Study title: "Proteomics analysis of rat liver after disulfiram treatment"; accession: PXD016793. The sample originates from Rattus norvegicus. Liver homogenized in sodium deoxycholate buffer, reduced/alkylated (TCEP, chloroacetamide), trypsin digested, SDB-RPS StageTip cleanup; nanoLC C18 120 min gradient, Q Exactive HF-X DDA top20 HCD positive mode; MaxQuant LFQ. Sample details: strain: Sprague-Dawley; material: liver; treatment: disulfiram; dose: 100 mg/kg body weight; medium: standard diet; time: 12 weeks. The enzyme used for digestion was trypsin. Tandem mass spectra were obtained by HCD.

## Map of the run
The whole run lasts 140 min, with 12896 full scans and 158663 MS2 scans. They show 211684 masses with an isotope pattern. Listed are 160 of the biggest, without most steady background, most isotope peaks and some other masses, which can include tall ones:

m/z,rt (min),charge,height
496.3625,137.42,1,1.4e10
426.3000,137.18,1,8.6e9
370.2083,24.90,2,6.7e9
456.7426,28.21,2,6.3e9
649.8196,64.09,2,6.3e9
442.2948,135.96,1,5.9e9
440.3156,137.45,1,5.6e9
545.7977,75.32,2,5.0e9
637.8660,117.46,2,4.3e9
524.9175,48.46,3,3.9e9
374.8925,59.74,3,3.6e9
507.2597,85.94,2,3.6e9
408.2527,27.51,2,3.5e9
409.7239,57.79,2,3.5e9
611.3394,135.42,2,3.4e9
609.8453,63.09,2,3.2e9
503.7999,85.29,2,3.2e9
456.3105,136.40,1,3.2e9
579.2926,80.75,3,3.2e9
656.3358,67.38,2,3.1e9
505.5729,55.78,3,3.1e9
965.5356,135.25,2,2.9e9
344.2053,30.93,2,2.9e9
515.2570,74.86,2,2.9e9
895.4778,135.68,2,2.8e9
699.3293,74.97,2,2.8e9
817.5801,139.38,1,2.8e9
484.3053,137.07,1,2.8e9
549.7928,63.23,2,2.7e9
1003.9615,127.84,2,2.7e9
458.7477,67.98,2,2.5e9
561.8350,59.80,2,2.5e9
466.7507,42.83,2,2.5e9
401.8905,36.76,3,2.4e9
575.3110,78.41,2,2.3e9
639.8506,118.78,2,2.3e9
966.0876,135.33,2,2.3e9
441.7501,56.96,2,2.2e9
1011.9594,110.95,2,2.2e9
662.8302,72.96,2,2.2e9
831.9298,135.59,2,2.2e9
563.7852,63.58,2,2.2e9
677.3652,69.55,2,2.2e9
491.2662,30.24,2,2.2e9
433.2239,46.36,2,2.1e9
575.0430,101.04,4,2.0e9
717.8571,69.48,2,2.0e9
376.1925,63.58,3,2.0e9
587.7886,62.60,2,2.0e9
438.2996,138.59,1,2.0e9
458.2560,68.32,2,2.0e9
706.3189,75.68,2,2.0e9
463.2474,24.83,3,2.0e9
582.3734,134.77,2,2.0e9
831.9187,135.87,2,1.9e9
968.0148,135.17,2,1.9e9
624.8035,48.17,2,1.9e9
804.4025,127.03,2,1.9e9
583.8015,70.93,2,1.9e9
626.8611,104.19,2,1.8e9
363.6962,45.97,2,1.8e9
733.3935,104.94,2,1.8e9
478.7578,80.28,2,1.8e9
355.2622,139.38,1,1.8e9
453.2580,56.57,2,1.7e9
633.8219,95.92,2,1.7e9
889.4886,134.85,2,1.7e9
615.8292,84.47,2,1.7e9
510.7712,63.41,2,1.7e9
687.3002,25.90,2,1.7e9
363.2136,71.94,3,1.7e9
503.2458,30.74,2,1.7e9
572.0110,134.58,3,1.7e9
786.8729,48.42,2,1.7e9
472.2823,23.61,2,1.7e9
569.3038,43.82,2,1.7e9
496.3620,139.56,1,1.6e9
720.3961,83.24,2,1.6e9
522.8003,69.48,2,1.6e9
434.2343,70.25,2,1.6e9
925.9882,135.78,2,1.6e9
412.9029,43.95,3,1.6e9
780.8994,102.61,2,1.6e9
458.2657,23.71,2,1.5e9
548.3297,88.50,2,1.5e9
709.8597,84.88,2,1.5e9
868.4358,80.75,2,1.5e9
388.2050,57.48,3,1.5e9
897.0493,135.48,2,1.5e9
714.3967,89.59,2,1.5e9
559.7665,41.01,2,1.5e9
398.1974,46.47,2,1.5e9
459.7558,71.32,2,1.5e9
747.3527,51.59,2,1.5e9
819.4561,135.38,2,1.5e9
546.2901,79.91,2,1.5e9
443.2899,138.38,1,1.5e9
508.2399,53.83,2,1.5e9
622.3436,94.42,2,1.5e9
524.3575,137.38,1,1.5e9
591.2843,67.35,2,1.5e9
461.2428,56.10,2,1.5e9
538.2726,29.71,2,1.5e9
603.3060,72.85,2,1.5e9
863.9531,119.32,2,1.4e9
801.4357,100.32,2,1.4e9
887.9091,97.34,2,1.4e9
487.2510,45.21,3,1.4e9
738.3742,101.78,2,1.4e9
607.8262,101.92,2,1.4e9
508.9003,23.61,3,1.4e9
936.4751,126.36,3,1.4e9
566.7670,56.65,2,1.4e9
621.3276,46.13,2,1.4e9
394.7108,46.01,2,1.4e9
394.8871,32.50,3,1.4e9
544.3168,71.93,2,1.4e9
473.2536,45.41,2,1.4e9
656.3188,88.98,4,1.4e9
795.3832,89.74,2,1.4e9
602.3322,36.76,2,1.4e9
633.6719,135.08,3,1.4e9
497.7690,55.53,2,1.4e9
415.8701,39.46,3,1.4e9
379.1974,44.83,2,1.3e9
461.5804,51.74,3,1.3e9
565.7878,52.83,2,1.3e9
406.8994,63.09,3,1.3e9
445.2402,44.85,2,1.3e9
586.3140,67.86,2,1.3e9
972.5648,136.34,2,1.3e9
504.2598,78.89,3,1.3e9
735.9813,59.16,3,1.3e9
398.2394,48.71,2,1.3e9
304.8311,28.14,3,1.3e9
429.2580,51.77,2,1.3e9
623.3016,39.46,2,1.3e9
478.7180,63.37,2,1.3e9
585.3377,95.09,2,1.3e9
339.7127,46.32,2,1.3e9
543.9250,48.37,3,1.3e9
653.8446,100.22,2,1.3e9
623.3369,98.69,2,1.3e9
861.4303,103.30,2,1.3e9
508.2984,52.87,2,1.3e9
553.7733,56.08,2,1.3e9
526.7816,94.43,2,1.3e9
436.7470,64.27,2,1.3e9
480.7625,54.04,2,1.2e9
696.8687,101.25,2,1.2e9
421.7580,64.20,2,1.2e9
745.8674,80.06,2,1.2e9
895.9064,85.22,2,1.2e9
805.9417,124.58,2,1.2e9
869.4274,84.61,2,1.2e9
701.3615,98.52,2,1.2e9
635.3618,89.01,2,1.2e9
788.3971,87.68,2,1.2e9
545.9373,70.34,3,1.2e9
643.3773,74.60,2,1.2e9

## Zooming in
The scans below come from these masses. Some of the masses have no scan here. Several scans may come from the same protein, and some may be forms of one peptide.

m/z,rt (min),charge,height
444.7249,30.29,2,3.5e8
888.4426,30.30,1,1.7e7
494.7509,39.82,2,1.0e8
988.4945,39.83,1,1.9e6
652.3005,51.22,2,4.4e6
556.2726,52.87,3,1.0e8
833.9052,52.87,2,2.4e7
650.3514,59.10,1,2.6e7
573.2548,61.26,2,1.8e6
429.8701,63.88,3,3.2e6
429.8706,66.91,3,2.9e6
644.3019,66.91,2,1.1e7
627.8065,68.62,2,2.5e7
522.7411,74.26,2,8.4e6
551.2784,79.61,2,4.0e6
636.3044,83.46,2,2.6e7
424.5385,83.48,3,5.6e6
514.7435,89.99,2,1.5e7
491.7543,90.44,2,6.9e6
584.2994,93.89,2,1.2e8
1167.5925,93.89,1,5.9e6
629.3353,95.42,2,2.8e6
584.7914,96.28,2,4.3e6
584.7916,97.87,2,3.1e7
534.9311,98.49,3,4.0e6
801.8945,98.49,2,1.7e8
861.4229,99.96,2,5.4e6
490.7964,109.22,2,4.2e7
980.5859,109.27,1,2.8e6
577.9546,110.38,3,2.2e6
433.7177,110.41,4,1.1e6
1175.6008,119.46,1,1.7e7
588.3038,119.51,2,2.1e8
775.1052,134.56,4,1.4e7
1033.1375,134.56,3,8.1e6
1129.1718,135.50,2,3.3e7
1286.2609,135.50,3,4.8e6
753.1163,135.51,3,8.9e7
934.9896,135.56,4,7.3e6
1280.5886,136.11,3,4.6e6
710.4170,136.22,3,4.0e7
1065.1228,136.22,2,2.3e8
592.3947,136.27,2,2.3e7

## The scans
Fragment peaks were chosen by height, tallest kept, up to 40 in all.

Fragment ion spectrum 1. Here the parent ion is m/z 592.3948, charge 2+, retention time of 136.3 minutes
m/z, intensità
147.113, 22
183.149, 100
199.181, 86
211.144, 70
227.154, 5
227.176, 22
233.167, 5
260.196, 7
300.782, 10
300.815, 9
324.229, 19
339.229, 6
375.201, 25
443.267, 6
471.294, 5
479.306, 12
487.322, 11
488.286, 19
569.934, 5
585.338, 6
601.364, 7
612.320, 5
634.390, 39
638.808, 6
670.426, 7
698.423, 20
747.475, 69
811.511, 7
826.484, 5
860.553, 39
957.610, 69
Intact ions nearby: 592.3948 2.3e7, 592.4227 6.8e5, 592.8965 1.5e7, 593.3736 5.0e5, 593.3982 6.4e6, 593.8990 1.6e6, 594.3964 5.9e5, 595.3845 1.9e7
Fragment assignments:
mz,ion
147.113,y1 +K
260.196,y2 +L
487.322,y4 +NL
634.390,y5 +F
747.475,y6 +L
860.553,y7 +L
957.610,y8 +P
479.306,y8 2+
227.176,b2 +IL
324.229,b3 +P
811.511,b7
199.181,a2
183.149,internal-LP-CO
211.144,internal-LP
375.201,internal-LFN
471.294,internal-PLLF
488.286,internal-LLFN
585.338,internal-PLLFN
698.423,internal-PLLFNL
Sequence: ILPLLFNLLK
Reliability: 0.99

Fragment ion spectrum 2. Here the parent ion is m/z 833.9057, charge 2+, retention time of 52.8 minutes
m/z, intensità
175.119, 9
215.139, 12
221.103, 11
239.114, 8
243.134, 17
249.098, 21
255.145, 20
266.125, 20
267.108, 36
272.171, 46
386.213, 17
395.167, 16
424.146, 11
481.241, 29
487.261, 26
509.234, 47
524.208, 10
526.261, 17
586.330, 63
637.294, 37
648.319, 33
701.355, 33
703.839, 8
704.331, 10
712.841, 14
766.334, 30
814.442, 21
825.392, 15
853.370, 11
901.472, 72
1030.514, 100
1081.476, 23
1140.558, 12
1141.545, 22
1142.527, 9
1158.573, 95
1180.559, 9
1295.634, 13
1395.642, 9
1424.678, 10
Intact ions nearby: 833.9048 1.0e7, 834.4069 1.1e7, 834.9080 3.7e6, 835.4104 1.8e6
Fragment assignments:
mz,ion
175.119,y1 +R
272.171,y2 +P
386.213,y3 +N
487.261,y4 +T
586.330,y5 +V
701.355,y6 +D
814.442,y7 +L
901.472,y8 +S
1030.514,y9 +E
1158.573,y10 +Q
1295.634,y11 +H
648.319,y11 2+
1424.678,y12 +E
712.841,y12 2+
243.134,b2 +IE
509.234,b4 +EH
637.294,b5 +Q
766.334,b6 +E
853.370,b7 +S
1081.476,b9 +LD
1395.642,b12 +VTN
255.145,y2-NH3
1140.558,y10-H2O
1141.545,y10-NH3
703.839,y12-H2O 2+
704.331,y12-NH3 2+
215.139,a2
481.241,a4
825.392,precursor-NH3 2+
239.114,internal-EH-CO
249.098,internal-EH-H2O
266.125,internal-HQ
267.108,internal-EH
395.167,internal-EHQ
524.208,internal-EEHQ
Sequence: IEEHQESLDVTNPR
Reliability: 0.99

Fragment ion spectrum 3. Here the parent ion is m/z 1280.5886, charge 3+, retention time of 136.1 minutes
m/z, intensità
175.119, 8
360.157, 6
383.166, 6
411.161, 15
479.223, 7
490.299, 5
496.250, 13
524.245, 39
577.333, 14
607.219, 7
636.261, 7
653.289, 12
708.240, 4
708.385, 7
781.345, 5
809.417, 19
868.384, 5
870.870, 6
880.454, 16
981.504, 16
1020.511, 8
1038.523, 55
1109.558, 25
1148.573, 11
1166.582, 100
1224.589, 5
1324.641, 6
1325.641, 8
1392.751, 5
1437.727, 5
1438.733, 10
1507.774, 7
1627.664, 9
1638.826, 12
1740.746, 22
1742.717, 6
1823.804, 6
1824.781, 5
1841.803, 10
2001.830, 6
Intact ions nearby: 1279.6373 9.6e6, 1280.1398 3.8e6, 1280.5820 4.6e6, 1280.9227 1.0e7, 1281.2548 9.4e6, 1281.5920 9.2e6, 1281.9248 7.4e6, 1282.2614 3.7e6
Fragment assignments:
mz,ion
175.119,y1 +R
490.299,y4 +TTL
577.333,y5 +S
809.417,y7 +TM
880.454,y8 +A
981.504,y9 +T
1038.523,y10 +G
1109.558,y11 +A
1166.582,y12 +G
1392.751,y14 +LI
1507.774,y15 +D
1638.826,y16 +M
411.161,b4
524.245,b5 +I
653.289,b6 +E
781.345,b7 +Q
868.384,b8 +S
1627.664,b14
1740.746,b15 +L
870.870,b15 2+
1841.803,b16 +T
2001.830,b17 +C(+57.02)
1020.511,y10-H2O
1148.573,y12-H2O
636.261,b6-NH3
1824.781,b16-NH3
383.166,a4
496.250,a5
360.157,internal-IMD
Sequence: (-17.03)-QANNIEQSEYSHENLTC(+57.02)SIMDLIGAGTATMSTTLR
Reliability: 0.99

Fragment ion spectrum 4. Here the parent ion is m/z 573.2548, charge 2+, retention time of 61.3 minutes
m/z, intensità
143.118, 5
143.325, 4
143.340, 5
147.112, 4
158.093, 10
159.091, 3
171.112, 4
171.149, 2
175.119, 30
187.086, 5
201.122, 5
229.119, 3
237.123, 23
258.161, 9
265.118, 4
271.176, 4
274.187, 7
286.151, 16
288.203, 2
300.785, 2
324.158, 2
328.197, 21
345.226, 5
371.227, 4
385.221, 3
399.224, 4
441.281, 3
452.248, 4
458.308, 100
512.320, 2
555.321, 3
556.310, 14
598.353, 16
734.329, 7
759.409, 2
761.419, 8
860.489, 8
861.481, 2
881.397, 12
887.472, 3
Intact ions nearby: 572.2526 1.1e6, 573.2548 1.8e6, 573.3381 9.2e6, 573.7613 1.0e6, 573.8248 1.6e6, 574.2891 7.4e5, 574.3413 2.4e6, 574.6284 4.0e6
Fragment assignments:
mz,ion
175.119,y1 +R
274.187,y2 +V
734.329,y6
881.397,y7 +F
265.118,b2 +TY
158.093,y1-NH3
237.123,a2
Sequence: TYFSEEDVR
Reliability: 0.90
Looks chimeric with: VWVYPPEKK [z=2] - y1 147.112, b3 385.221, y5 598.353, y6 761.419, y7 860.489

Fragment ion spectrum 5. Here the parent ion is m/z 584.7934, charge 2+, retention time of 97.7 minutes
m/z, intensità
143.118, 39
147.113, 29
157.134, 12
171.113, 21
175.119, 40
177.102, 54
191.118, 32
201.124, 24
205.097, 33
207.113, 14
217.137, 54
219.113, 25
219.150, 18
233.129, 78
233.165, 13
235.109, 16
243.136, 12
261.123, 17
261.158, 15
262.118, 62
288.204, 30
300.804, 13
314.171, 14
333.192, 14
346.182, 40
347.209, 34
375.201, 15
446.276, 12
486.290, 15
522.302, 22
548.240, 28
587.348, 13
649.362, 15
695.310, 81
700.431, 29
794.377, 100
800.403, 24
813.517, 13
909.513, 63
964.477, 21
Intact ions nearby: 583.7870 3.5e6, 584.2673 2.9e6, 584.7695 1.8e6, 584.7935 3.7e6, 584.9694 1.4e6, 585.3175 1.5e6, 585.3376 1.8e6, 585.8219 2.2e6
Fragment assignments:
mz,ion
175.119,y1 +R
346.182,y3 +GN
548.240,y5 +SN(+0.98)
695.310,y6 +F
794.377,y7 +V
964.477,y9 +GI
205.097,b2 +GF
262.118,b3 +G
375.201,b4 +I
177.102,a2
347.209,a4
Sequence: GFGIVFSN(+0.98)GNR
Reliability: 0.95

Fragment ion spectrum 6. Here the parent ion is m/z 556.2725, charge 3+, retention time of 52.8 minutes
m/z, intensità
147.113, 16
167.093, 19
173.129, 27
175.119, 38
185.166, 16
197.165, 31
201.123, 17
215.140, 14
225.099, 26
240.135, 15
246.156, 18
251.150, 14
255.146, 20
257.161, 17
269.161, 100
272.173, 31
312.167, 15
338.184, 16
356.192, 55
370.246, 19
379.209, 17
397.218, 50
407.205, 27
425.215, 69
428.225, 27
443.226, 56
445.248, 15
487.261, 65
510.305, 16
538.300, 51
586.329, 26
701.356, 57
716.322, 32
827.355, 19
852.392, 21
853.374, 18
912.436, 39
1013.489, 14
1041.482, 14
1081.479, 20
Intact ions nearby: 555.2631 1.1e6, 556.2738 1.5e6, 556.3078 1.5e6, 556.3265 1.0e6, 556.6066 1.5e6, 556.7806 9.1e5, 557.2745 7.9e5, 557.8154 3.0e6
Same neutral mass as scan 2, at another charge and at about the same time. The peaks in common include scan 2's b7, b9, y1, y2, y4, y5 and y6.
Fragment assignments:
mz,ion
175.119,y1 +R
272.173,y2 +P
487.261,y4 +TN
586.329,y5 +V
701.356,y6 +D
853.374,b7
1081.479,b9 +LD
255.146,y2-NH3
1013.489,y9-NH3
215.140,a2
Sequence: IEEHQESLDVTNPR
Reliability: 0.90

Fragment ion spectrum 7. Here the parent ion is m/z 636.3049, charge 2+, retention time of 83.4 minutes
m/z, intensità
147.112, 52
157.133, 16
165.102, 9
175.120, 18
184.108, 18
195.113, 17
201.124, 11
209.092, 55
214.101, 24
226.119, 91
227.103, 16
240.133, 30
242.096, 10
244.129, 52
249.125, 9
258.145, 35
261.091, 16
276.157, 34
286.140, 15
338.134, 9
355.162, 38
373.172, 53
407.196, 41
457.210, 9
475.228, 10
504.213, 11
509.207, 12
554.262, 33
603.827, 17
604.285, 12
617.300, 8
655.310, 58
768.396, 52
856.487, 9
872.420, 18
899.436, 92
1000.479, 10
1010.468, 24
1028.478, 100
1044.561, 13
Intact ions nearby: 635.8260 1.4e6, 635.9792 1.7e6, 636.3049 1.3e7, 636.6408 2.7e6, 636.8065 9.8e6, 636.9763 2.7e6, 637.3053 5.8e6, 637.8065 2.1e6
Fragment assignments:
mz,ion
147.112,y1 +K
276.157,y2 +E
407.196,y3 +M
554.262,y4 +F
655.310,y5 +T
768.396,y6 +L
899.436,y7 +M
1028.478,y8 +E
244.129,b2 +DK
373.172,b3 +E
504.213,b4 +M
617.300,b5 +L
258.145,y2-H2O
1010.468,y8-H2O
226.119,b2-H2O
227.103,b2-NH3
355.162,b3-H2O
249.125,internal-TF
261.091,internal-EM
509.207,internal-TFME
Sequence: DKEMLTFMEK
Reliability: 0.99

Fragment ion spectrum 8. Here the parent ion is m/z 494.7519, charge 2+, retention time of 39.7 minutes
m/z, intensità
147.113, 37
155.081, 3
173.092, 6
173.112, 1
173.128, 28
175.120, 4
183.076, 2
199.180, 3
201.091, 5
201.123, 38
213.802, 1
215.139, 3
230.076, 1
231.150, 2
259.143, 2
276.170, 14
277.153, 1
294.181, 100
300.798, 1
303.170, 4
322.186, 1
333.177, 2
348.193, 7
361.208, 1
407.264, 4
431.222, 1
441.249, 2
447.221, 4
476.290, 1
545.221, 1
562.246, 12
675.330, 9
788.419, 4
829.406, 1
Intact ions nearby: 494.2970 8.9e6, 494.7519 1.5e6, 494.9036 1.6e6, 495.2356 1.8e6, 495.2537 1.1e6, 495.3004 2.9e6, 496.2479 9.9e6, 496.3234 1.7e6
Fragment assignments:
mz,ion
147.113,y1 +K
333.177,y3 +GE
447.221,y4 +N
562.246,y5 +D
675.330,y6 +I
788.419,y7 +L
201.091,b2 +EA
545.221,y5-NH3
183.076,b2-H2O
173.092,a2
Sequence: EALIDNGEK
Reliability: 0.99

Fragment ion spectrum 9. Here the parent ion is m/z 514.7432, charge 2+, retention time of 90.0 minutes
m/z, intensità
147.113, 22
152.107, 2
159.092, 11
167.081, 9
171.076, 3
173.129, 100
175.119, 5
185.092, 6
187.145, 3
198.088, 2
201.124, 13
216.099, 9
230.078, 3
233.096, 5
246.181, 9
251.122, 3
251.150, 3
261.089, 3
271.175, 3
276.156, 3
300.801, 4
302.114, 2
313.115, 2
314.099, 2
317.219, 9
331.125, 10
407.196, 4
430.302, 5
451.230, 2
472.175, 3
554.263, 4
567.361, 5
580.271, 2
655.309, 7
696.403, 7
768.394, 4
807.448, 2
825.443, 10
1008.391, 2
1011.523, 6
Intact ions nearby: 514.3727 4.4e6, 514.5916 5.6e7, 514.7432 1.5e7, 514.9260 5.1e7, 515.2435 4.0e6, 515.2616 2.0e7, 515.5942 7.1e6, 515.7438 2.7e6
Compared with scan 7, this peptide measures about 243.12 Da lighter. The peaks in common include scan 7's y1, y2, y3, y4, y5 and y6. Shifted by that mass: scan 7's b4 to 261.089 (b2 here).
Fragment assignments:
mz,ion
147.113,y1 +K
276.156,y2 +E
407.196,y3 +M
554.263,y4 +F
655.309,y5 +T
768.394,y6 +L
261.089,b2 +EM
233.096,a2
Sequence: EMLTFMEK
Reliability: 0.99
Looks chimeric with: SLTNDWEEHLAVK [z=3] - b2 201.124, y2 246.181, y3 317.219, y4 430.302, y5 567.361, y6 696.403, y7 825.443, y8 1011.523

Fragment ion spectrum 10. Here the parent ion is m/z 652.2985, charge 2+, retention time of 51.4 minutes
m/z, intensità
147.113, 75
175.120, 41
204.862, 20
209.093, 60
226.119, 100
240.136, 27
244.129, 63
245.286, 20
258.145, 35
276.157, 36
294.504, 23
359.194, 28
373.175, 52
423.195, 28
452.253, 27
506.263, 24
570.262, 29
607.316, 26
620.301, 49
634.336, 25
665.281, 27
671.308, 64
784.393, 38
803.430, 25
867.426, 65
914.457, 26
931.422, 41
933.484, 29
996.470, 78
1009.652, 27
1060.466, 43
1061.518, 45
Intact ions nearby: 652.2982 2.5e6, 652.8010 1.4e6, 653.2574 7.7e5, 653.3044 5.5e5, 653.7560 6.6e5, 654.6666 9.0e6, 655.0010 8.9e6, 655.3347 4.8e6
Relative to scan 7, this peptide measures about 31.99 Da heavier. Shared peaks include that scan's b2, b3, y1 and y2. Moved by the same mass: scan 7's y7 to 931.422, y8 to 1060.466.
Fragment assignments:
mz,ion
147.113,y1 +K
276.157,y2 +E
423.195,y3 +M(+15.99)
570.262,y4 +F
671.308,y5 +T
784.393,y6 +L
931.422,y7 +M(+15.99)
1060.466,y8 +E
244.129,b2 +DK
373.175,b3 +E
258.145,y2-H2O
359.194,y3-CH4SO
506.263,y4-CH4SO
867.426,y7-CH4SO
996.470,y8-CH4SO
226.119,b2-H2O
620.301,precursor-CH4SO 2+
Sequence: DKEM(+15.99)LTFM(+15.99)EK
Reliability: 0.99

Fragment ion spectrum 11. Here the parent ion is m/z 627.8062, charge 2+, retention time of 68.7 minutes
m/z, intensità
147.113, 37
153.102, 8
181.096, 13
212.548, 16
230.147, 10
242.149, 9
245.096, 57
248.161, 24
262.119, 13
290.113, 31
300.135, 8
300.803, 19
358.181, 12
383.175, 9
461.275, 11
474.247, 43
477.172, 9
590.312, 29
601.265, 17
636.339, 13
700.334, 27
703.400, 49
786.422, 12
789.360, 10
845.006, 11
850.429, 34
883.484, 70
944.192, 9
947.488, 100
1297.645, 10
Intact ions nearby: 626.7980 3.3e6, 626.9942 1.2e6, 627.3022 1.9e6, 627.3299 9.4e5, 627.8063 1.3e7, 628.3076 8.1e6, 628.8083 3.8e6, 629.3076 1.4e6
Fragment assignments:
mz,ion
147.113,y1 +K
248.161,y2 +T
461.275,y4 +NV
590.312,y5 +E
703.400,y6 +I
850.429,y7 +M(+15.99)
947.488,y8 +P
474.247,y8 2+
230.147,y2-H2O
883.484,y8-CH4SO
290.113,b3-H2O
245.096,internal-PM(+15.99)
358.181,internal-PM(+15.99)I
601.265,internal-PM(+15.99)IEN
700.334,internal-PM(+15.99)IENV
Sequence: GSYPM(+15.99)IENVTK
Reliability: 0.99

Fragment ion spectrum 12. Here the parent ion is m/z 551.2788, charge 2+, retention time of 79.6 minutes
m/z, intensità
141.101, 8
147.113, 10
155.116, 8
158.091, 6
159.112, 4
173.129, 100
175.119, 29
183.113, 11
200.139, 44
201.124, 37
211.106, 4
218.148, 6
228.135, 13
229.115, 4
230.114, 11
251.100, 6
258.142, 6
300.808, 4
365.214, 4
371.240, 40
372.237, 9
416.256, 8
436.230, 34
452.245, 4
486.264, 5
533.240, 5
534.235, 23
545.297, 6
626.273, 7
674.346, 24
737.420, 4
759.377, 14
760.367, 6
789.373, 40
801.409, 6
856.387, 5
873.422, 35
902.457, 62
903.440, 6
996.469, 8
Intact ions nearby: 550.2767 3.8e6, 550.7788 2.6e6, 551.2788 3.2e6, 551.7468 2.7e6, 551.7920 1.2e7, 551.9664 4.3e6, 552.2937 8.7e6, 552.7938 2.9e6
Fragment assignments:
mz,ion
175.119,y1 +R
371.240,y3 +PV
486.264,y4 +D
759.377,y6 +SW
873.422,y7 +N
228.135,b2 +NL
158.091,y1-NH3
856.387,y7-NH3
211.106,b2-NH3
200.139,a2
Sequence: NLNSWDPVR via the M+1 peak
Reliability: 0.99

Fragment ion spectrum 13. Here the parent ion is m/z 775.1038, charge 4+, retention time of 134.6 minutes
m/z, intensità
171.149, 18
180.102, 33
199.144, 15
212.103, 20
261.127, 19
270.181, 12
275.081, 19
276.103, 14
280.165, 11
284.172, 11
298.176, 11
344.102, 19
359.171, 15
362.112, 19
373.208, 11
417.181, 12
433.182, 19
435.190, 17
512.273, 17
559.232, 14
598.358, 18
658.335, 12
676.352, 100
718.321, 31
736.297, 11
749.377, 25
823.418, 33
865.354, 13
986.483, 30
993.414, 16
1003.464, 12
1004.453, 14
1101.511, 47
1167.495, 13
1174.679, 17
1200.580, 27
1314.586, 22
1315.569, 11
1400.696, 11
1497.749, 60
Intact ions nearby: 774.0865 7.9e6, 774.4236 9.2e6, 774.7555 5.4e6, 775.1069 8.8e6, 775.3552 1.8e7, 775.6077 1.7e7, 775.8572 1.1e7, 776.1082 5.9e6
Fragment assignments:
mz,ion
284.172,y2 +HK
676.352,y6
823.418,y7 +F
986.483,y8 +Y
1101.511,y9 +D
1200.580,y10 +V
1400.696,y12 +SL
1497.749,y13 +P
749.377,y13 2+
1003.464,y17 2+
261.127,b2 +IM(+15.99)
435.190,b4 +SS
718.321,b6 +PW
865.354,b7 +M(+15.99)
993.414,b8 +Q
658.335,y6-H2O
417.181,b4-H2O
275.081,internal-C(+57.02)N
276.103,internal-M(+15.99)Q
280.165,internal-PSL-H2O
298.176,internal-PSL
344.102,internal-C(+57.02)NS-H2O
362.112,internal-C(+57.02)NS
512.273,internal-PSLVD
559.232,internal-PWM(+15.99)Q
Sequence: IM(+15.99)SSPWM(+15.99)QVC(+57.02)NSFPSLVDYFPGTHHK
Reliability: 0.99

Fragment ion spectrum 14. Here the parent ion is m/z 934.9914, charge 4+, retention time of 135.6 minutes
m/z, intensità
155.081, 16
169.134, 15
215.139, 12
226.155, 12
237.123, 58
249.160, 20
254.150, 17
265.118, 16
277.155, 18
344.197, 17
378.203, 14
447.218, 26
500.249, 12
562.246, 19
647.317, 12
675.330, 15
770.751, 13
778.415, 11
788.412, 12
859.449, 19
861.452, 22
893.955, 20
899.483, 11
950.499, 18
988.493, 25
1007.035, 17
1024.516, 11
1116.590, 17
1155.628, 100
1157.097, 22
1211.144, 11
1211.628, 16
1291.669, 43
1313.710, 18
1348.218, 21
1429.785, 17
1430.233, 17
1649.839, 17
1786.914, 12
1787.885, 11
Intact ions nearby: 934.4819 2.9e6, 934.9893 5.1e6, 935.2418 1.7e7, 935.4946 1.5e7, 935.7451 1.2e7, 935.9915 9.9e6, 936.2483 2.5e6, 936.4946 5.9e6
Against scan 8, this peptide measures about 2748.45 Da heavier. The peaks in common include scan 8's y4, y5, y6 and y7.
Fragment assignments:
mz,ion
447.218,y4
562.246,y5 +D
675.330,y6 +I
788.412,y7 +L
859.449,y8 +A
988.493,y9 +E
1116.590,y10 +K
1649.839,y15
1786.914,y16 +H
893.955,y16 2+
950.499,y17 2+ +L
1007.035,y18 2+ +I
770.751,y21 3+ +PTV
1291.669,y24 2+ +GSQ
861.452,y24 3+
1348.218,y25 2+ +L
265.118,b2 +TY
1211.144,y22-NH3 2+
500.249,b5-H2O
647.317,b6-H2O
1024.516,b9-H2O
237.123,a2
155.081,internal-GP
215.139,internal-TL
249.160,internal-LY-CO
254.150,internal-GPV
277.155,internal-LY
344.197,internal-PVF
378.203,internal-TLY
Sequence: TYGPVFTLYLGSQPTVILHGYEAIKEALIDNGEK
Reliability: 0.90

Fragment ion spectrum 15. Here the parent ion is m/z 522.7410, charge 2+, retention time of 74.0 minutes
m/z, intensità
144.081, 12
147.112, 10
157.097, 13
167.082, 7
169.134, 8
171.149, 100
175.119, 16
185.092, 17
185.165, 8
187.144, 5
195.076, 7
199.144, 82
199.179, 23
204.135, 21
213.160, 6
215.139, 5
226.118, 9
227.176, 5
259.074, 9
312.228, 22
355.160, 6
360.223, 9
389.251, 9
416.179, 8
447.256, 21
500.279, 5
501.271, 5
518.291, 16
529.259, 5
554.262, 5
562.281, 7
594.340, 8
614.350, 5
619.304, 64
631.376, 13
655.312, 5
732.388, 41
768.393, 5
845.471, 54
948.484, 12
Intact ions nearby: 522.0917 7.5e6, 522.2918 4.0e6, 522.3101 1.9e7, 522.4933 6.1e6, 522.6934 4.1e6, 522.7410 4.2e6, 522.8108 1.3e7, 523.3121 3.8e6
Compared with scan 9, this peptide measures about 16.00 Da heavier. Recurring here: that scan's y1, y4, y5 and y6.
Fragment assignments:
mz,ion
147.112,y1 +K
554.262,y4 +FME
655.312,y5 +T
768.393,y6 +L
259.074,b2-H2O
Sequence: EM(+15.99)LTFMEK
Reliability: 0.90

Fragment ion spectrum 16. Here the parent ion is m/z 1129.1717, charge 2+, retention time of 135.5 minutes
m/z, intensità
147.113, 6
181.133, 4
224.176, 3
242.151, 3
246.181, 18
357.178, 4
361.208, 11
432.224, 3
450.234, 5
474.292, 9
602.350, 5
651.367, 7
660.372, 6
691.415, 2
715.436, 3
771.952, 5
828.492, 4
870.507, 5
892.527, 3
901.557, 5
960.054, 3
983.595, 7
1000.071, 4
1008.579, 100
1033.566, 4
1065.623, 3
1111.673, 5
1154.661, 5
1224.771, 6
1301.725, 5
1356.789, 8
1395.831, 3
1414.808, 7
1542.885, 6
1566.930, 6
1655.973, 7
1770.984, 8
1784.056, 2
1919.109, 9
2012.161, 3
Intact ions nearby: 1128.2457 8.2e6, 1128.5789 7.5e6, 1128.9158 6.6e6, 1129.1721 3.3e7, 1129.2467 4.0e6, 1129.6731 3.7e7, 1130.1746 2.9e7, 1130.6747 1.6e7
Fragment assignments:
mz,ion
147.113,y1 +K
246.181,y2 +V
361.208,y3 +D
474.292,y4 +I
602.350,y5 +Q
715.436,y6 +L
1033.566,y9 +GNF
1356.789,y12 +PII
1566.930,y14 +PL
1919.109,y18
960.054,y18 2+
1008.579,y19 2+ +P
691.415,b7
901.557,b9 +PL
1111.673,b11 +PI
1224.771,b12 +I
1395.831,b14 +GN
1542.885,b15 +F
771.952,b15 2+
1655.973,b16 +L
828.492,b16 2+
1784.056,b17 +Q
892.527,b17 2+
2012.161,b19 +ID
1000.071,y19-NH3 2+
224.176,b2-H2O
242.151,internal-LQ
357.178,internal-QID
432.224,internal-IGNF
450.234,internal-PPGPT
Sequence: KLPPGPTPLPIIGNFLQIDVK
Reliability: 0.99

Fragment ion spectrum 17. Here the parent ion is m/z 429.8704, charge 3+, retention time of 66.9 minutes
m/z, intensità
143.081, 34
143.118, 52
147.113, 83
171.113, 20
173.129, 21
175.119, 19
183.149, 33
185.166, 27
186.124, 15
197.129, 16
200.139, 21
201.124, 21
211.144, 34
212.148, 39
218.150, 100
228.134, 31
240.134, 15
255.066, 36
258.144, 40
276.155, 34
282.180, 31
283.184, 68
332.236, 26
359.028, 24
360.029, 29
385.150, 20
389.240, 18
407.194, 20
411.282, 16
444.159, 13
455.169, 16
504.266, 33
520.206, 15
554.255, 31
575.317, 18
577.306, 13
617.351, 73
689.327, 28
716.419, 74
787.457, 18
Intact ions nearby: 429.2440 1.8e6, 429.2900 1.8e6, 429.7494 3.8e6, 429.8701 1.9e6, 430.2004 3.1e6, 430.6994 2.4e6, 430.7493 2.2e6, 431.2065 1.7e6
Against scan 10, this peptide measures about 15.99 Da lighter. Shared peaks include scan 10's y1 and y2. Shifted by that mass: scan 10's y3 to 407.194.
Fragment assignments:
mz,ion
147.113,y1 +K
276.155,y2 +E
407.194,y3 +M
520.206,b4
258.144,y2-H2O
Sequence: DKEM(+15.99)LTFMEK
Reliability: 0.99
Looks chimeric with: AAVLDLEK [z=2] - b2 143.081, y3 389.240, y4 504.266, y5 617.351, y6 716.419, y7 787.457

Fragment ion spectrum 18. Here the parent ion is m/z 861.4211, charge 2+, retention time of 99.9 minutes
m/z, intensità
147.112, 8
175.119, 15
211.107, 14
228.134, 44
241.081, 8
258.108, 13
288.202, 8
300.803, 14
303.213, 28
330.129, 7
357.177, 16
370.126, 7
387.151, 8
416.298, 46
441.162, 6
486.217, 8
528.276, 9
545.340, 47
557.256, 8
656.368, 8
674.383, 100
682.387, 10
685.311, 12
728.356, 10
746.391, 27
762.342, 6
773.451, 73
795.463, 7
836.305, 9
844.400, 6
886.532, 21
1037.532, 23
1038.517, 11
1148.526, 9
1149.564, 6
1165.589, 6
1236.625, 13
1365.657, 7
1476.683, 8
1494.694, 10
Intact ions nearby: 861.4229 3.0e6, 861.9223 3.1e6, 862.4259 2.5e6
Fragment assignments:
mz,ion
147.112,y1 +K
303.213,y2 +R
416.298,y3 +L
545.340,y4 +E
674.383,y5 +E
773.451,y6 +V
886.532,y7 +L
1037.532,y8 +C(+47.98)
1165.589,y9 +Q
1236.625,y10 +A
1365.657,y11 +E
1494.694,y12 +E
228.134,b2 +VQ
357.177,b3 +E
486.217,b4 +E
557.256,b5 +A
685.311,b6 +Q
836.305,b7 +C(+47.98)
656.368,y5-H2O
1476.683,y12-H2O
211.107,b2-NH3
258.108,internal-QE
330.129,internal-EEA
387.151,internal-QEE
528.276,internal-EELR
Sequence: VQEEAQC(+47.98)LVEELRK
Reliability: 0.90

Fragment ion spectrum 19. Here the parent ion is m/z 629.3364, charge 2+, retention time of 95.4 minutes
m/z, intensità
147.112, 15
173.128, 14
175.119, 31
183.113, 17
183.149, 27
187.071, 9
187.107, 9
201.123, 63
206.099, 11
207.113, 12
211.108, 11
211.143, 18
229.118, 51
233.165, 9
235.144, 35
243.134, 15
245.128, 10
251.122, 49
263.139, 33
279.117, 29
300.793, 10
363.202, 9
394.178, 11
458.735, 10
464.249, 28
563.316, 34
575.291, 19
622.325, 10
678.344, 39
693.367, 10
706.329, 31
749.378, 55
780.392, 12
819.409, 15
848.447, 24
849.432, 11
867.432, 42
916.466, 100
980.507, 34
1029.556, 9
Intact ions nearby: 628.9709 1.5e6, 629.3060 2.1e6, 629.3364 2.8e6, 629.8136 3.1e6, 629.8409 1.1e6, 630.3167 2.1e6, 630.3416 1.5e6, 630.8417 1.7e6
Fragment assignments:
mz,ion
175.119,y1 +R
575.291,y6
706.329,y7 +M
819.409,y8 +L
916.466,y9 +P
458.735,y9 2+
1029.556,y10 +L
229.118,b2 +EV
245.128,y2-NH3
211.108,b2-H2O
780.392,b7-NH3
201.123,a2
Sequence: EVLPLMNAAGSR
Reliability: 0.99

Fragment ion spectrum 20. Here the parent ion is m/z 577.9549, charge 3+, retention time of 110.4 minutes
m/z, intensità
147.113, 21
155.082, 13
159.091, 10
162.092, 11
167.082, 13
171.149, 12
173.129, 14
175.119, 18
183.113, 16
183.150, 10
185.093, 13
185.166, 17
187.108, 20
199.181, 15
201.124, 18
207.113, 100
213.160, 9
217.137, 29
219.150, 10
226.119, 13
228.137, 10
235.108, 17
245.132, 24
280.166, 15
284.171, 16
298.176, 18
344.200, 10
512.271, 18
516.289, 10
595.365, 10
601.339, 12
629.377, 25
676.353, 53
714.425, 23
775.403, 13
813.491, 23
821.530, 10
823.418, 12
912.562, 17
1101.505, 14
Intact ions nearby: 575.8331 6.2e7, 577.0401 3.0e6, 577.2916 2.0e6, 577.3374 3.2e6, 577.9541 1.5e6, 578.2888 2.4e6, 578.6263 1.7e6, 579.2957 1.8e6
Against scan 13, this peptide measures about 1365.54 Da lighter. Recurring here: that scan's y2, y6, y7 and y9.
Fragment assignments:
mz,ion
147.113,y1 +K
284.171,y2 +H
676.353,y6
823.418,y7 +F
1101.505,y9 +DY
235.108,b2 +SF
207.113,a2
280.166,internal-PSL-H2O
298.176,internal-PSL
512.271,internal-PSLVD
Sequence: SFPSLVDYFPGTHHK
Reliability: 0.90

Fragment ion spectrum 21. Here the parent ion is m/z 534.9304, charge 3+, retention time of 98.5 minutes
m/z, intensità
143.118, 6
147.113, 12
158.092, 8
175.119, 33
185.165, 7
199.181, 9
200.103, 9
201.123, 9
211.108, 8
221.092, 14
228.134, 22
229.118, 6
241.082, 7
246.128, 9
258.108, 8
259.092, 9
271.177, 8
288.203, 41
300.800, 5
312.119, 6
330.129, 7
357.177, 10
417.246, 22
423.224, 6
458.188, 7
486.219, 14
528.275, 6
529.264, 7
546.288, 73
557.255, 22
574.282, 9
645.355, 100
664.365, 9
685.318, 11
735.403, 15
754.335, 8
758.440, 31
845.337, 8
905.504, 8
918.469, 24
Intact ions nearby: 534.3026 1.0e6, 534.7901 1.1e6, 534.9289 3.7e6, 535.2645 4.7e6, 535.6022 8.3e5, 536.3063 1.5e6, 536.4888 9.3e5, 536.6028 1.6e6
Relative to scan 18, this peptide measures about 119.06 Da lighter. Recurring here: scan 18's b2, b3, b4, b5 and b6. Shifted by that mass: that scan's y8 to 918.469 (y7 here).
Fragment assignments:
mz,ion
175.119,y1 +R
288.203,y2 +L
417.246,y3 +E
546.288,y4 +E
645.355,y5 +V
758.440,y6 +L
918.469,y7 +C(+57.02)
228.134,b2 +VQ
357.177,b3 +E
486.219,b4 +E
557.255,b5 +A
685.318,b6 +Q
158.092,y1-NH3
271.177,y2-NH3
528.275,y4-H2O
211.108,b2-NH3
529.264,a5
200.103,internal-AQ
201.123,internal-VE-CO
229.118,internal-VE
241.082,internal-EE-H2O
258.108,internal-QE
259.092,internal-EE
312.119,internal-EEA-H2O
330.129,internal-EEA
458.188,internal-QEEA
Sequence: VQEEAQC(+57.02)LVEELR
Reliability: 0.99

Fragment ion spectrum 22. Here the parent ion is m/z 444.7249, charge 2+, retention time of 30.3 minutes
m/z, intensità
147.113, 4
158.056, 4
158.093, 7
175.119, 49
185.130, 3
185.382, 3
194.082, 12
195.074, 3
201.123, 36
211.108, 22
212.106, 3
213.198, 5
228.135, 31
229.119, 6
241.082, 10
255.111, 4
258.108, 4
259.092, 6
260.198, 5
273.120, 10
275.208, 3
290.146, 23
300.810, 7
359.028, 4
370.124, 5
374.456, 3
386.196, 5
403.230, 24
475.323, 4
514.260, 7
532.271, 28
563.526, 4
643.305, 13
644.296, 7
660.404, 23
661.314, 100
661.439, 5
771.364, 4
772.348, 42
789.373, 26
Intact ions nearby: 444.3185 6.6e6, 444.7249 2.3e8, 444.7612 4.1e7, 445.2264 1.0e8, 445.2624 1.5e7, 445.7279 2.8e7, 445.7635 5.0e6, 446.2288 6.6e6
Fragment assignments:
mz,ion
175.119,y1 +R
290.146,y2 +D
403.230,y3 +I
532.271,y4 +E
661.314,y5 +E
789.373,y6 +Q
228.135,b2 +VQ
158.093,y1-NH3
273.120,y2-NH3
514.260,y4-H2O
643.305,y5-H2O
771.364,y6-H2O
772.348,y6-NH3
211.108,b2-NH3
201.123,internal-ID-CO
229.119,internal-ID
241.082,internal-EE-H2O
258.108,internal-QE
259.092,internal-EE
Sequence: VQEEIDR
Reliability: 0.85
Competing matches: VQEELDR (confidence 0.15)

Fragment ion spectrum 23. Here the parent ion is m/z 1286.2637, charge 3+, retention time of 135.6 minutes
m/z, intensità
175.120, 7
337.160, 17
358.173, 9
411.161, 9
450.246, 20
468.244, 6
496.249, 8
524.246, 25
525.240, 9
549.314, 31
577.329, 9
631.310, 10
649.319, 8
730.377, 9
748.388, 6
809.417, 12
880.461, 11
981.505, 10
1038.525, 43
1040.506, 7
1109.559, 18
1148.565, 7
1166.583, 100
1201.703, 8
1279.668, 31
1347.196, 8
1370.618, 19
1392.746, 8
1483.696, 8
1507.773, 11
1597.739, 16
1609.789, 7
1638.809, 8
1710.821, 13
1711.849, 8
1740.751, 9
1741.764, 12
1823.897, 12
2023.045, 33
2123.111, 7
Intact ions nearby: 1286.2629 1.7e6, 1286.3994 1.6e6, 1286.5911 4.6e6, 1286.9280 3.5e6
Compared with scan 3, this peptide measures about 17.03 Da heavier. Recurring here: scan 3's y8, y9, y10, y11, y12, y14, y15 and y16.
Fragment assignments:
mz,ion
175.120,y1 +R
577.329,y5
809.417,y7 +TM
880.461,y8 +A
981.505,y9 +T
1038.525,y10 +G
1109.559,y11 +A
1166.583,y12 +G
1279.668,y13 +I
1392.746,y14 +L
1507.773,y15 +D
1638.809,y16 +M
1148.565,y12-H2O
411.161,b4-NH3
524.246,b5-NH3
1740.751,b15-NH3
1741.764,b15-NH3 iso1
Sequence: QANNIEQSEYSHENLTC(+57.02)SIMDLIGAGTATMSTTLR
Reliability: 0.90

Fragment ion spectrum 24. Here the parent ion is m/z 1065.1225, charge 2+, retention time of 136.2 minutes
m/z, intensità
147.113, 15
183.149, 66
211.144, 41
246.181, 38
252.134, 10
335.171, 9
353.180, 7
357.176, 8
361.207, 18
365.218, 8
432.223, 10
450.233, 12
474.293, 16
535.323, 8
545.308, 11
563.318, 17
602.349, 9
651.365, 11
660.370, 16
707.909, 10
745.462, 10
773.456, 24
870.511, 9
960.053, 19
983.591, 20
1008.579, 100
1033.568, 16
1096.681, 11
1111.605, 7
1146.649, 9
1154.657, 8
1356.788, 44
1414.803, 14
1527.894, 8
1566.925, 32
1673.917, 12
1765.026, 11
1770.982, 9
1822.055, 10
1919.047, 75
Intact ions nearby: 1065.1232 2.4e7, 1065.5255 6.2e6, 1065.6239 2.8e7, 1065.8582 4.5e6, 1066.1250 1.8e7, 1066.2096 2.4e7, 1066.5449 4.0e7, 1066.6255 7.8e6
Relative to scan 16, the neutral mass is about 128.10 Da lighter. Shared peaks include that scan's y3, y4, y5, y9, y12, y14, y18 2+ and y19 2+. Shifted by that mass: scan 16's b7 to 563.318 (b6 here), b9 to 773.456 (b8 here), b11 to 983.591 (b10 here), b12 to 1096.681 (b11 here), b15 to 1414.803 (b14 here).
Fragment assignments:
mz,ion
147.113,y1 +K
246.181,y2 +V
361.207,y3 +D
474.293,y4 +I
602.349,y5 +Q
1033.568,y9
1146.649,y10 +I
1356.788,y12 +PI
1566.925,y14 +PL
1765.026,y16 +PT
1822.055,y17 +G
960.053,y18 2+ +P
1008.579,y19 2+ +P
211.144,b2 +LP
365.218,b4 +PG
563.318,b6 +PT
660.370,b7 +P
773.456,b8 +L
870.511,b9 +P
983.591,b10 +I
1096.681,b11 +I
1414.803,b14 +GNF
1527.894,b15 +L
545.308,b6-H2O
183.149,a2
535.323,a6
745.462,a8
252.134,internal-PPG
353.180,internal-PGPT
357.176,internal-QID
432.223,internal-IGNF
450.233,internal-PPGPT
Sequence: LPPGPTPLPIIGNFLQIDVK
Reliability: 0.99

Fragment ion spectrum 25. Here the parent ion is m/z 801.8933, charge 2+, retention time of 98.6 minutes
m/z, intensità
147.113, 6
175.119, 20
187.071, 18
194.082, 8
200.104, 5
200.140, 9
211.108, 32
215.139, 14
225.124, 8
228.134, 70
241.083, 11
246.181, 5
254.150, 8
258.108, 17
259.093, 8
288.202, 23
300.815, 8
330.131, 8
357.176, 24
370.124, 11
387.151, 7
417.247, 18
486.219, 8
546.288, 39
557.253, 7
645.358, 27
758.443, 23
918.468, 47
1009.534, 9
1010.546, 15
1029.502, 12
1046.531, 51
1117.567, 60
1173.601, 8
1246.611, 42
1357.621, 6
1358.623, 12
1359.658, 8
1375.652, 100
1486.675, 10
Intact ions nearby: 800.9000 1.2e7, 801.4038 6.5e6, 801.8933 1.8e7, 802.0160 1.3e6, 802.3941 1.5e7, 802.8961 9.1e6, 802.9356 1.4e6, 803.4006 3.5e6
Same neutral mass as scan 21, in a different charge state and at about the same time. Recurring here: that scan's b5, y1, y2, y3, y4, y5, y6 and y7.
Fragment assignments:
mz,ion
175.119,y1 +R
288.202,y2 +L
417.247,y3 +E
546.288,y4 +E
645.358,y5 +V
758.443,y6 +L
918.468,y7 +C(+57.02)
1046.531,y8 +Q
1117.567,y9 +A
1246.611,y10 +E
1375.652,y11 +E
228.134,b2 +VQ
357.176,b3 +E
486.219,b4 +E
557.253,b5 +A
1029.502,y8-NH3
1358.623,y11-NH3
1486.675,y12-NH3
211.108,b2-NH3
200.140,a2
200.104,internal-AQ
241.083,internal-EE-H2O
258.108,internal-QE
259.093,internal-EE
330.131,internal-EEA
387.151,internal-QEE
Sequence: VQEEAQC(+57.02)LVEELR
Reliability: 0.99

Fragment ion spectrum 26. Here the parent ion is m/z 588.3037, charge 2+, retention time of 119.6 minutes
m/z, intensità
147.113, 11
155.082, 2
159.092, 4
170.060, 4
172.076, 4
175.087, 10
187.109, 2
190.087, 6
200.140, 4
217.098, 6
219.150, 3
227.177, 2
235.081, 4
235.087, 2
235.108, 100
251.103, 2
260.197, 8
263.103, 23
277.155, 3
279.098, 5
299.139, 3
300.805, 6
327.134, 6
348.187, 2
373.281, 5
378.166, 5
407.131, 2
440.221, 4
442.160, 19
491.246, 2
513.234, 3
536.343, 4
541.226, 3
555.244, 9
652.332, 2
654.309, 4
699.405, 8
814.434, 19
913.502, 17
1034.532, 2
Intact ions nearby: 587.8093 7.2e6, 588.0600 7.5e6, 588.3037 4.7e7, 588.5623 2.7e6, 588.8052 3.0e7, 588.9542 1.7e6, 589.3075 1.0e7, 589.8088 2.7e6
Fragment assignments:
mz,ion
147.113,y1 +K
260.197,y2 +I
373.281,y3 +L
536.343,y4 +Y
699.405,y5 +Y
814.434,y6 +D
913.502,y7 +V
263.103,b2 +DF
235.108,a2
227.177,internal-LI
251.103,internal-DY-CO
277.155,internal-YL
279.098,internal-DY
299.139,internal-YY-CO
327.134,internal-YY
378.166,internal-VDY
440.221,internal-YYL
442.160,internal-DYY
541.226,internal-VDYY
555.244,internal-DYYL
Sequence: DFVDYYLIK
Reliability: 0.99

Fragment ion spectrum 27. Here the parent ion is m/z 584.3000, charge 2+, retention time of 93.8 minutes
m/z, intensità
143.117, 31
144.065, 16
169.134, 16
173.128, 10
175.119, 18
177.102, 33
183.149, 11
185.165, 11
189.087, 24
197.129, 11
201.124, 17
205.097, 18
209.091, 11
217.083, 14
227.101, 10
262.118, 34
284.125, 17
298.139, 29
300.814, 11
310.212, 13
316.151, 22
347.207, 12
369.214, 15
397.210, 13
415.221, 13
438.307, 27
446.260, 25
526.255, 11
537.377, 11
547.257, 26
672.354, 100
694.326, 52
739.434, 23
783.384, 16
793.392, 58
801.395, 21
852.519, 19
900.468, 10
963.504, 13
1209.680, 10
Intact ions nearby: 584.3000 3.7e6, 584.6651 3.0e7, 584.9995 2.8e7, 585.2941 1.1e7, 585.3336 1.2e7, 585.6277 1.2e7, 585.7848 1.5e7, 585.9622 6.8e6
Compared with scan 5, the neutral mass is about 0.99 Da lighter. Recurring here: that scan's b2, b3 and y1. Moved by the same mass: that scan's y5 to 547.257, y6 to 694.326, y7 to 793.392, y9 to 963.504.
Fragment assignments:
mz,ion
175.119,y1 +R
547.257,y5
694.326,y6 +F
793.392,y7 +V
963.504,y9 +GI
205.097,b2 +GF
262.118,b3 +G
177.102,a2
Sequence: GFGIVFSNGNR
Reliability: 0.99
Looks chimeric with: DTVVKPVIVEPEGIEK [z=3] - b2 217.083, b3 316.151, b4 415.221, y4 446.260, y6 672.354, b7 739.434, y7 801.395, b8 852.519, y8 900.468

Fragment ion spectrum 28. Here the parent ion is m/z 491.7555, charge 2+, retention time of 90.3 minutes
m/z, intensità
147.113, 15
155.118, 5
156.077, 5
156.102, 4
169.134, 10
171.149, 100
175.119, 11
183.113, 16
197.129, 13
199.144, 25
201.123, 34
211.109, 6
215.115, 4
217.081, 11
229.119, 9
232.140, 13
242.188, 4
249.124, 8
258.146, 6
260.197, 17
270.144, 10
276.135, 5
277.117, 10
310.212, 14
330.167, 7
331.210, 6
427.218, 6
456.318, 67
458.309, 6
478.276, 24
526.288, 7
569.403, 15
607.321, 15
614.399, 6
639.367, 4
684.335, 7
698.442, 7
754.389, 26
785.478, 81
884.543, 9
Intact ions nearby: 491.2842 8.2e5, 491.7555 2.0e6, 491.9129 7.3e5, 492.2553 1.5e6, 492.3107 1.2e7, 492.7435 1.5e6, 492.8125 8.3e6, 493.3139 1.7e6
Fragment assignments:
mz,ion
175.119,y1 +R
232.140,y2 +G
331.210,y3 +V
478.276,y4 +F
607.321,y5 +E
754.389,y6 +F
229.119,b2 +EV
215.115,y2-NH3
211.109,b2-H2O
201.123,a2
Sequence: EVFEFVGR
Reliability: 0.99

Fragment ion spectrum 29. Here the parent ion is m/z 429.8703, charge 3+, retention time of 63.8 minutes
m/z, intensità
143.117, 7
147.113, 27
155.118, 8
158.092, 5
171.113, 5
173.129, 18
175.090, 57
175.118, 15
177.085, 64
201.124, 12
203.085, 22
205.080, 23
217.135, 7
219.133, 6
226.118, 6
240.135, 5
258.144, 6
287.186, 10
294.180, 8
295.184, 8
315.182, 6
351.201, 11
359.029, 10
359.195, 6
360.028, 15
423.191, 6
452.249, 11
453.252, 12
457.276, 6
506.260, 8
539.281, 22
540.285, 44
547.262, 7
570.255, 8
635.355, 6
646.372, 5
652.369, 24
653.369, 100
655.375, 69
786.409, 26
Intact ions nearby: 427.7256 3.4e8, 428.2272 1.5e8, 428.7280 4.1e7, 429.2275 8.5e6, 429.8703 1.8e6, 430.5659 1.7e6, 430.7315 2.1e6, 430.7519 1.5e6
Relative to scan 10, the neutral mass is about 15.99 Da lighter. Shared peaks include scan 10's y1, y3 and y4.
Fragment assignments:
mz,ion
147.113,y1 +K
423.191,y3 +M(+15.99)E
570.255,y4 +F
258.144,y2-H2O
359.195,y3-CH4SO
506.260,y4-CH4SO
226.118,b2-H2O
Sequence: DKEMLTFM(+15.99)EK
Reliability: 0.90

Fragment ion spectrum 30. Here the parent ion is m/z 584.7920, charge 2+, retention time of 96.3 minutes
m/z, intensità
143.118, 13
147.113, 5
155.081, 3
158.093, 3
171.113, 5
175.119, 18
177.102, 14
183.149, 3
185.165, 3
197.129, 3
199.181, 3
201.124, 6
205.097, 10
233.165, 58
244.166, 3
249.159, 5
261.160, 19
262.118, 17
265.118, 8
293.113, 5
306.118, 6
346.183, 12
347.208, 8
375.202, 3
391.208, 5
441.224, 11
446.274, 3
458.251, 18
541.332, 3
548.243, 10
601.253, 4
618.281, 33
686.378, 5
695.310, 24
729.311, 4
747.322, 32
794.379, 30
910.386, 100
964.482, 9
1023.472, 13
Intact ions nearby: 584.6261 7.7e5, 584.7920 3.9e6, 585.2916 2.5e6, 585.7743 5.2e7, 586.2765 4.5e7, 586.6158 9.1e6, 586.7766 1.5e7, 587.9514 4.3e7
Same precursor as scan 5. The peaks in common include that scan's b3, b4, y1, y3, y5, y6, y7 and y9.
Fragment assignments:
mz,ion
175.119,y1 +R
346.183,y3 +GN
548.243,y5 +SN(+0.98)
695.310,y6 +F
794.379,y7 +V
964.482,y9 +GI
205.097,b2 +GF
262.118,b3 +G
375.202,b4 +I
158.093,y1-NH3
177.102,a2
347.208,a4
Sequence: GFGIVFSN(+0.98)GNR
Reliability: 0.95

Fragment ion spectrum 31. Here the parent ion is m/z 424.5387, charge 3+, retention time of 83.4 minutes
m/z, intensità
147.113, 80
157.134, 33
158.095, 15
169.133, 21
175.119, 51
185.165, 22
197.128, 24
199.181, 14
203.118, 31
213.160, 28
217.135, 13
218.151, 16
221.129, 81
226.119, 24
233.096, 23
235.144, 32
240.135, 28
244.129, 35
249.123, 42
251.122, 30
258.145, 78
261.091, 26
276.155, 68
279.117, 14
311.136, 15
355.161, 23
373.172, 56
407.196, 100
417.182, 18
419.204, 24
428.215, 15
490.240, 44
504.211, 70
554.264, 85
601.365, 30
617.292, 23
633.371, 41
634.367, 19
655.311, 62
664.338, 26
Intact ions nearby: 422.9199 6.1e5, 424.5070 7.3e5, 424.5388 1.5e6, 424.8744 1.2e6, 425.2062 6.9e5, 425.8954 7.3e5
Same neutral mass as scan 7, at another charge and at about the same time. The peaks in common include scan 7's b3, b4, b5, y1, y2, y3, y4 and y5.
Fragment assignments:
mz,ion
147.113,y1 +K
276.155,y2 +E
407.196,y3 +M
554.264,y4 +F
655.311,y5 +T
244.129,b2 +DK
373.172,b3 +E
504.211,b4 +M
617.292,b5 +L
258.145,y2-H2O
226.119,b2-H2O
355.161,b3-H2O
221.129,internal-TF-CO
233.096,internal-EM-CO
249.123,internal-TF
251.122,internal-FM-CO
261.091,internal-EM
279.117,internal-FM
Sequence: DKEMLTFMEK
Reliability: 0.99

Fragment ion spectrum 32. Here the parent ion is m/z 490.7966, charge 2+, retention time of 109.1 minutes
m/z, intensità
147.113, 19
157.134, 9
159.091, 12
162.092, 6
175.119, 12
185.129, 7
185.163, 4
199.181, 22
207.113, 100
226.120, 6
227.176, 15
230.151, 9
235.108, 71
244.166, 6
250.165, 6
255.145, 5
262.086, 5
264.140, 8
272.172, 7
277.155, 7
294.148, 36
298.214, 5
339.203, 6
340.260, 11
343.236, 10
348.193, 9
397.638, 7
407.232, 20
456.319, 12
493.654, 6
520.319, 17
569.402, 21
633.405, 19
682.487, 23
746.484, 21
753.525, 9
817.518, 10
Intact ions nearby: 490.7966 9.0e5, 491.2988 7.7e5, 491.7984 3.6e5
Fragment assignments:
mz,ion
147.113,y1 +K
294.148,y2 +M(+15.99)
407.232,y3 +L
520.319,y4 +L
633.405,y5 +L
746.484,y6 +L
817.518,y7 +A
235.108,b2 +YA
348.193,b3 +L
230.151,y2-CH4SO
343.236,y3-CH4SO
456.319,y4-CH4SO
569.402,y5-CH4SO
682.487,y6-CH4SO
753.525,y7-CH4SO
207.113,a2
157.134,internal-AL-CO
185.129,internal-AL
199.181,internal-LL-CO
227.176,internal-LL
298.214,internal-ALL
340.260,internal-LLL
Sequence: YALLLLM(+15.99)K
Reliability: 0.99

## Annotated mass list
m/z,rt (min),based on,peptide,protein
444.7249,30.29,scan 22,VQEEIDR,Cyp2c7 (or a close relative)
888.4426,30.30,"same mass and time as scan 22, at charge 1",VQEEIDR,Cyp2c7 (or a close relative)
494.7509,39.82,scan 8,EALIDNGEK,Cyp2c7
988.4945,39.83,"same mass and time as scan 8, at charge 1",EALIDNGEK,Cyp2c7
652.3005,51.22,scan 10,DKEM(+15.99)LTFM(+15.99)EK,Cyp2c7
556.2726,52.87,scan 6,IEEHQESLDVTNPR,Cyp2c7
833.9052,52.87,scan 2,IEEHQESLDVTNPR,Cyp2c7
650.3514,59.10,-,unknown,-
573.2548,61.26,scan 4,TYFSEEDVR,Nlrx1
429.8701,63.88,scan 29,DKEMLTFM(+15.99)EK,Cyp2c7
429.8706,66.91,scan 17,DKEM(+15.99)LTFMEK,Cyp2c7
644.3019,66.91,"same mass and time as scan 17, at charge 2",DKEM(+15.99)LTFMEK,Cyp2c7
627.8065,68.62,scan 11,GSYPM(+15.99)IENVTK,a variant or close relative of Cyp2c7
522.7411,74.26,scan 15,EM(+15.99)LTFMEK,Cyp2c7
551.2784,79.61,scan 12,NLNSWDPVR via the M+1 peak,Nlrx1
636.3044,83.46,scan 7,DKEMLTFMEK,Cyp2c7
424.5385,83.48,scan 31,DKEMLTFMEK,Cyp2c7
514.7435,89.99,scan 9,EMLTFMEK,Cyp2c7
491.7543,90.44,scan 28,EVFEFVGR,Nlrx1
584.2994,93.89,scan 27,GFGIVFSNGNR,Cyp2c7
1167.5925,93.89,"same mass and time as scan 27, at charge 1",GFGIVFSNGNR,Cyp2c7
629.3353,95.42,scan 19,EVLPLMNAAGSR,Nlrx1
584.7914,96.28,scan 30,GFGIVFSN(+0.98)GNR,Cyp2c7
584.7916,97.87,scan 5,GFGIVFSN(+0.98)GNR,Cyp2c7
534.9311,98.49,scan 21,VQEEAQC(+57.02)LVEELR,Cyp2c7
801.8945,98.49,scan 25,VQEEAQC(+57.02)LVEELR,Cyp2c7
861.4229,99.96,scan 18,VQEEAQC(+47.98)LVEELRK,Cyp2c7
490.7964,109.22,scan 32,YALLLLM(+15.99)K,Cyp2c7
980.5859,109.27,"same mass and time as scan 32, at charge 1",YALLLLM(+15.99)K,Cyp2c7
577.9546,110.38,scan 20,SFPSLVDYFPGTHHK,a variant or close relative of Cyp2c7
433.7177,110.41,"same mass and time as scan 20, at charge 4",SFPSLVDYFPGTHHK,a variant or close relative of Cyp2c7
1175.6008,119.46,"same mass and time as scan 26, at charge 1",DFVDYYLIK,Cyp2c7
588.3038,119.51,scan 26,DFVDYYLIK,Cyp2c7
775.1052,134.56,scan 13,IM(+15.99)SSPWM(+15.99)QVC(+57.02)NSFPSLVDYFPGTHHK,a variant or close relative of Cyp2c7
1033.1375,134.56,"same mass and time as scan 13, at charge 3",IM(+15.99)SSPWM(+15.99)QVC(+57.02)NSFPSLVDYFPGTHHK,a variant or close relative of Cyp2c7
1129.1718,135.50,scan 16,KLPPGPTPLPIIGNFLQIDVK,Cyp2c7
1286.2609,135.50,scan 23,QANNIEQSEYSHENLTC(+57.02)SIMDLIGAGTATMSTTLR,a variant or close relative of Cyp2c7
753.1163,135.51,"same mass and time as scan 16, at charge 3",KLPPGPTPLPIIGNFLQIDVK,Cyp2c7
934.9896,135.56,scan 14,TYGPVFTLYLGSQPTVILHGYEAIKEALIDNGEK,Cyp2c7
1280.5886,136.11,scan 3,(-17.03)-QANNIEQSEYSHENLTC(+57.02)SIMDLIGAGTATMSTTLR,a variant or close relative of Cyp2c7
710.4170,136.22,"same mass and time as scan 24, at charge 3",LPPGPTPLPIIGNFLQIDVK,Cyp2c7
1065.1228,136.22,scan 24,LPPGPTPLPIIGNFLQIDVK,Cyp2c7
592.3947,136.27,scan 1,ILPLLFNLLK,Nlrx1

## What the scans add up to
- Scans 1, 4, 12, 19 and 28: 5 peptides of NLR family member X1 (Nlrx1, Q5FVQ8). These scans cover residues 223-234, 440-448, 519-526, 546-555 and 918-926 of its 973 residues.
- Scans 2, 3, 5, 6, 7, 8, 9, 10, 11, 13, 14, 15, 16, 17, 18, 20, 21, 22, 23, 24, 25, 26, 27, 29, 30, 31 and 32: 17 peptides of Cytochrome P450 2C7 (Cyp2c7, P05179) or of its close relatives.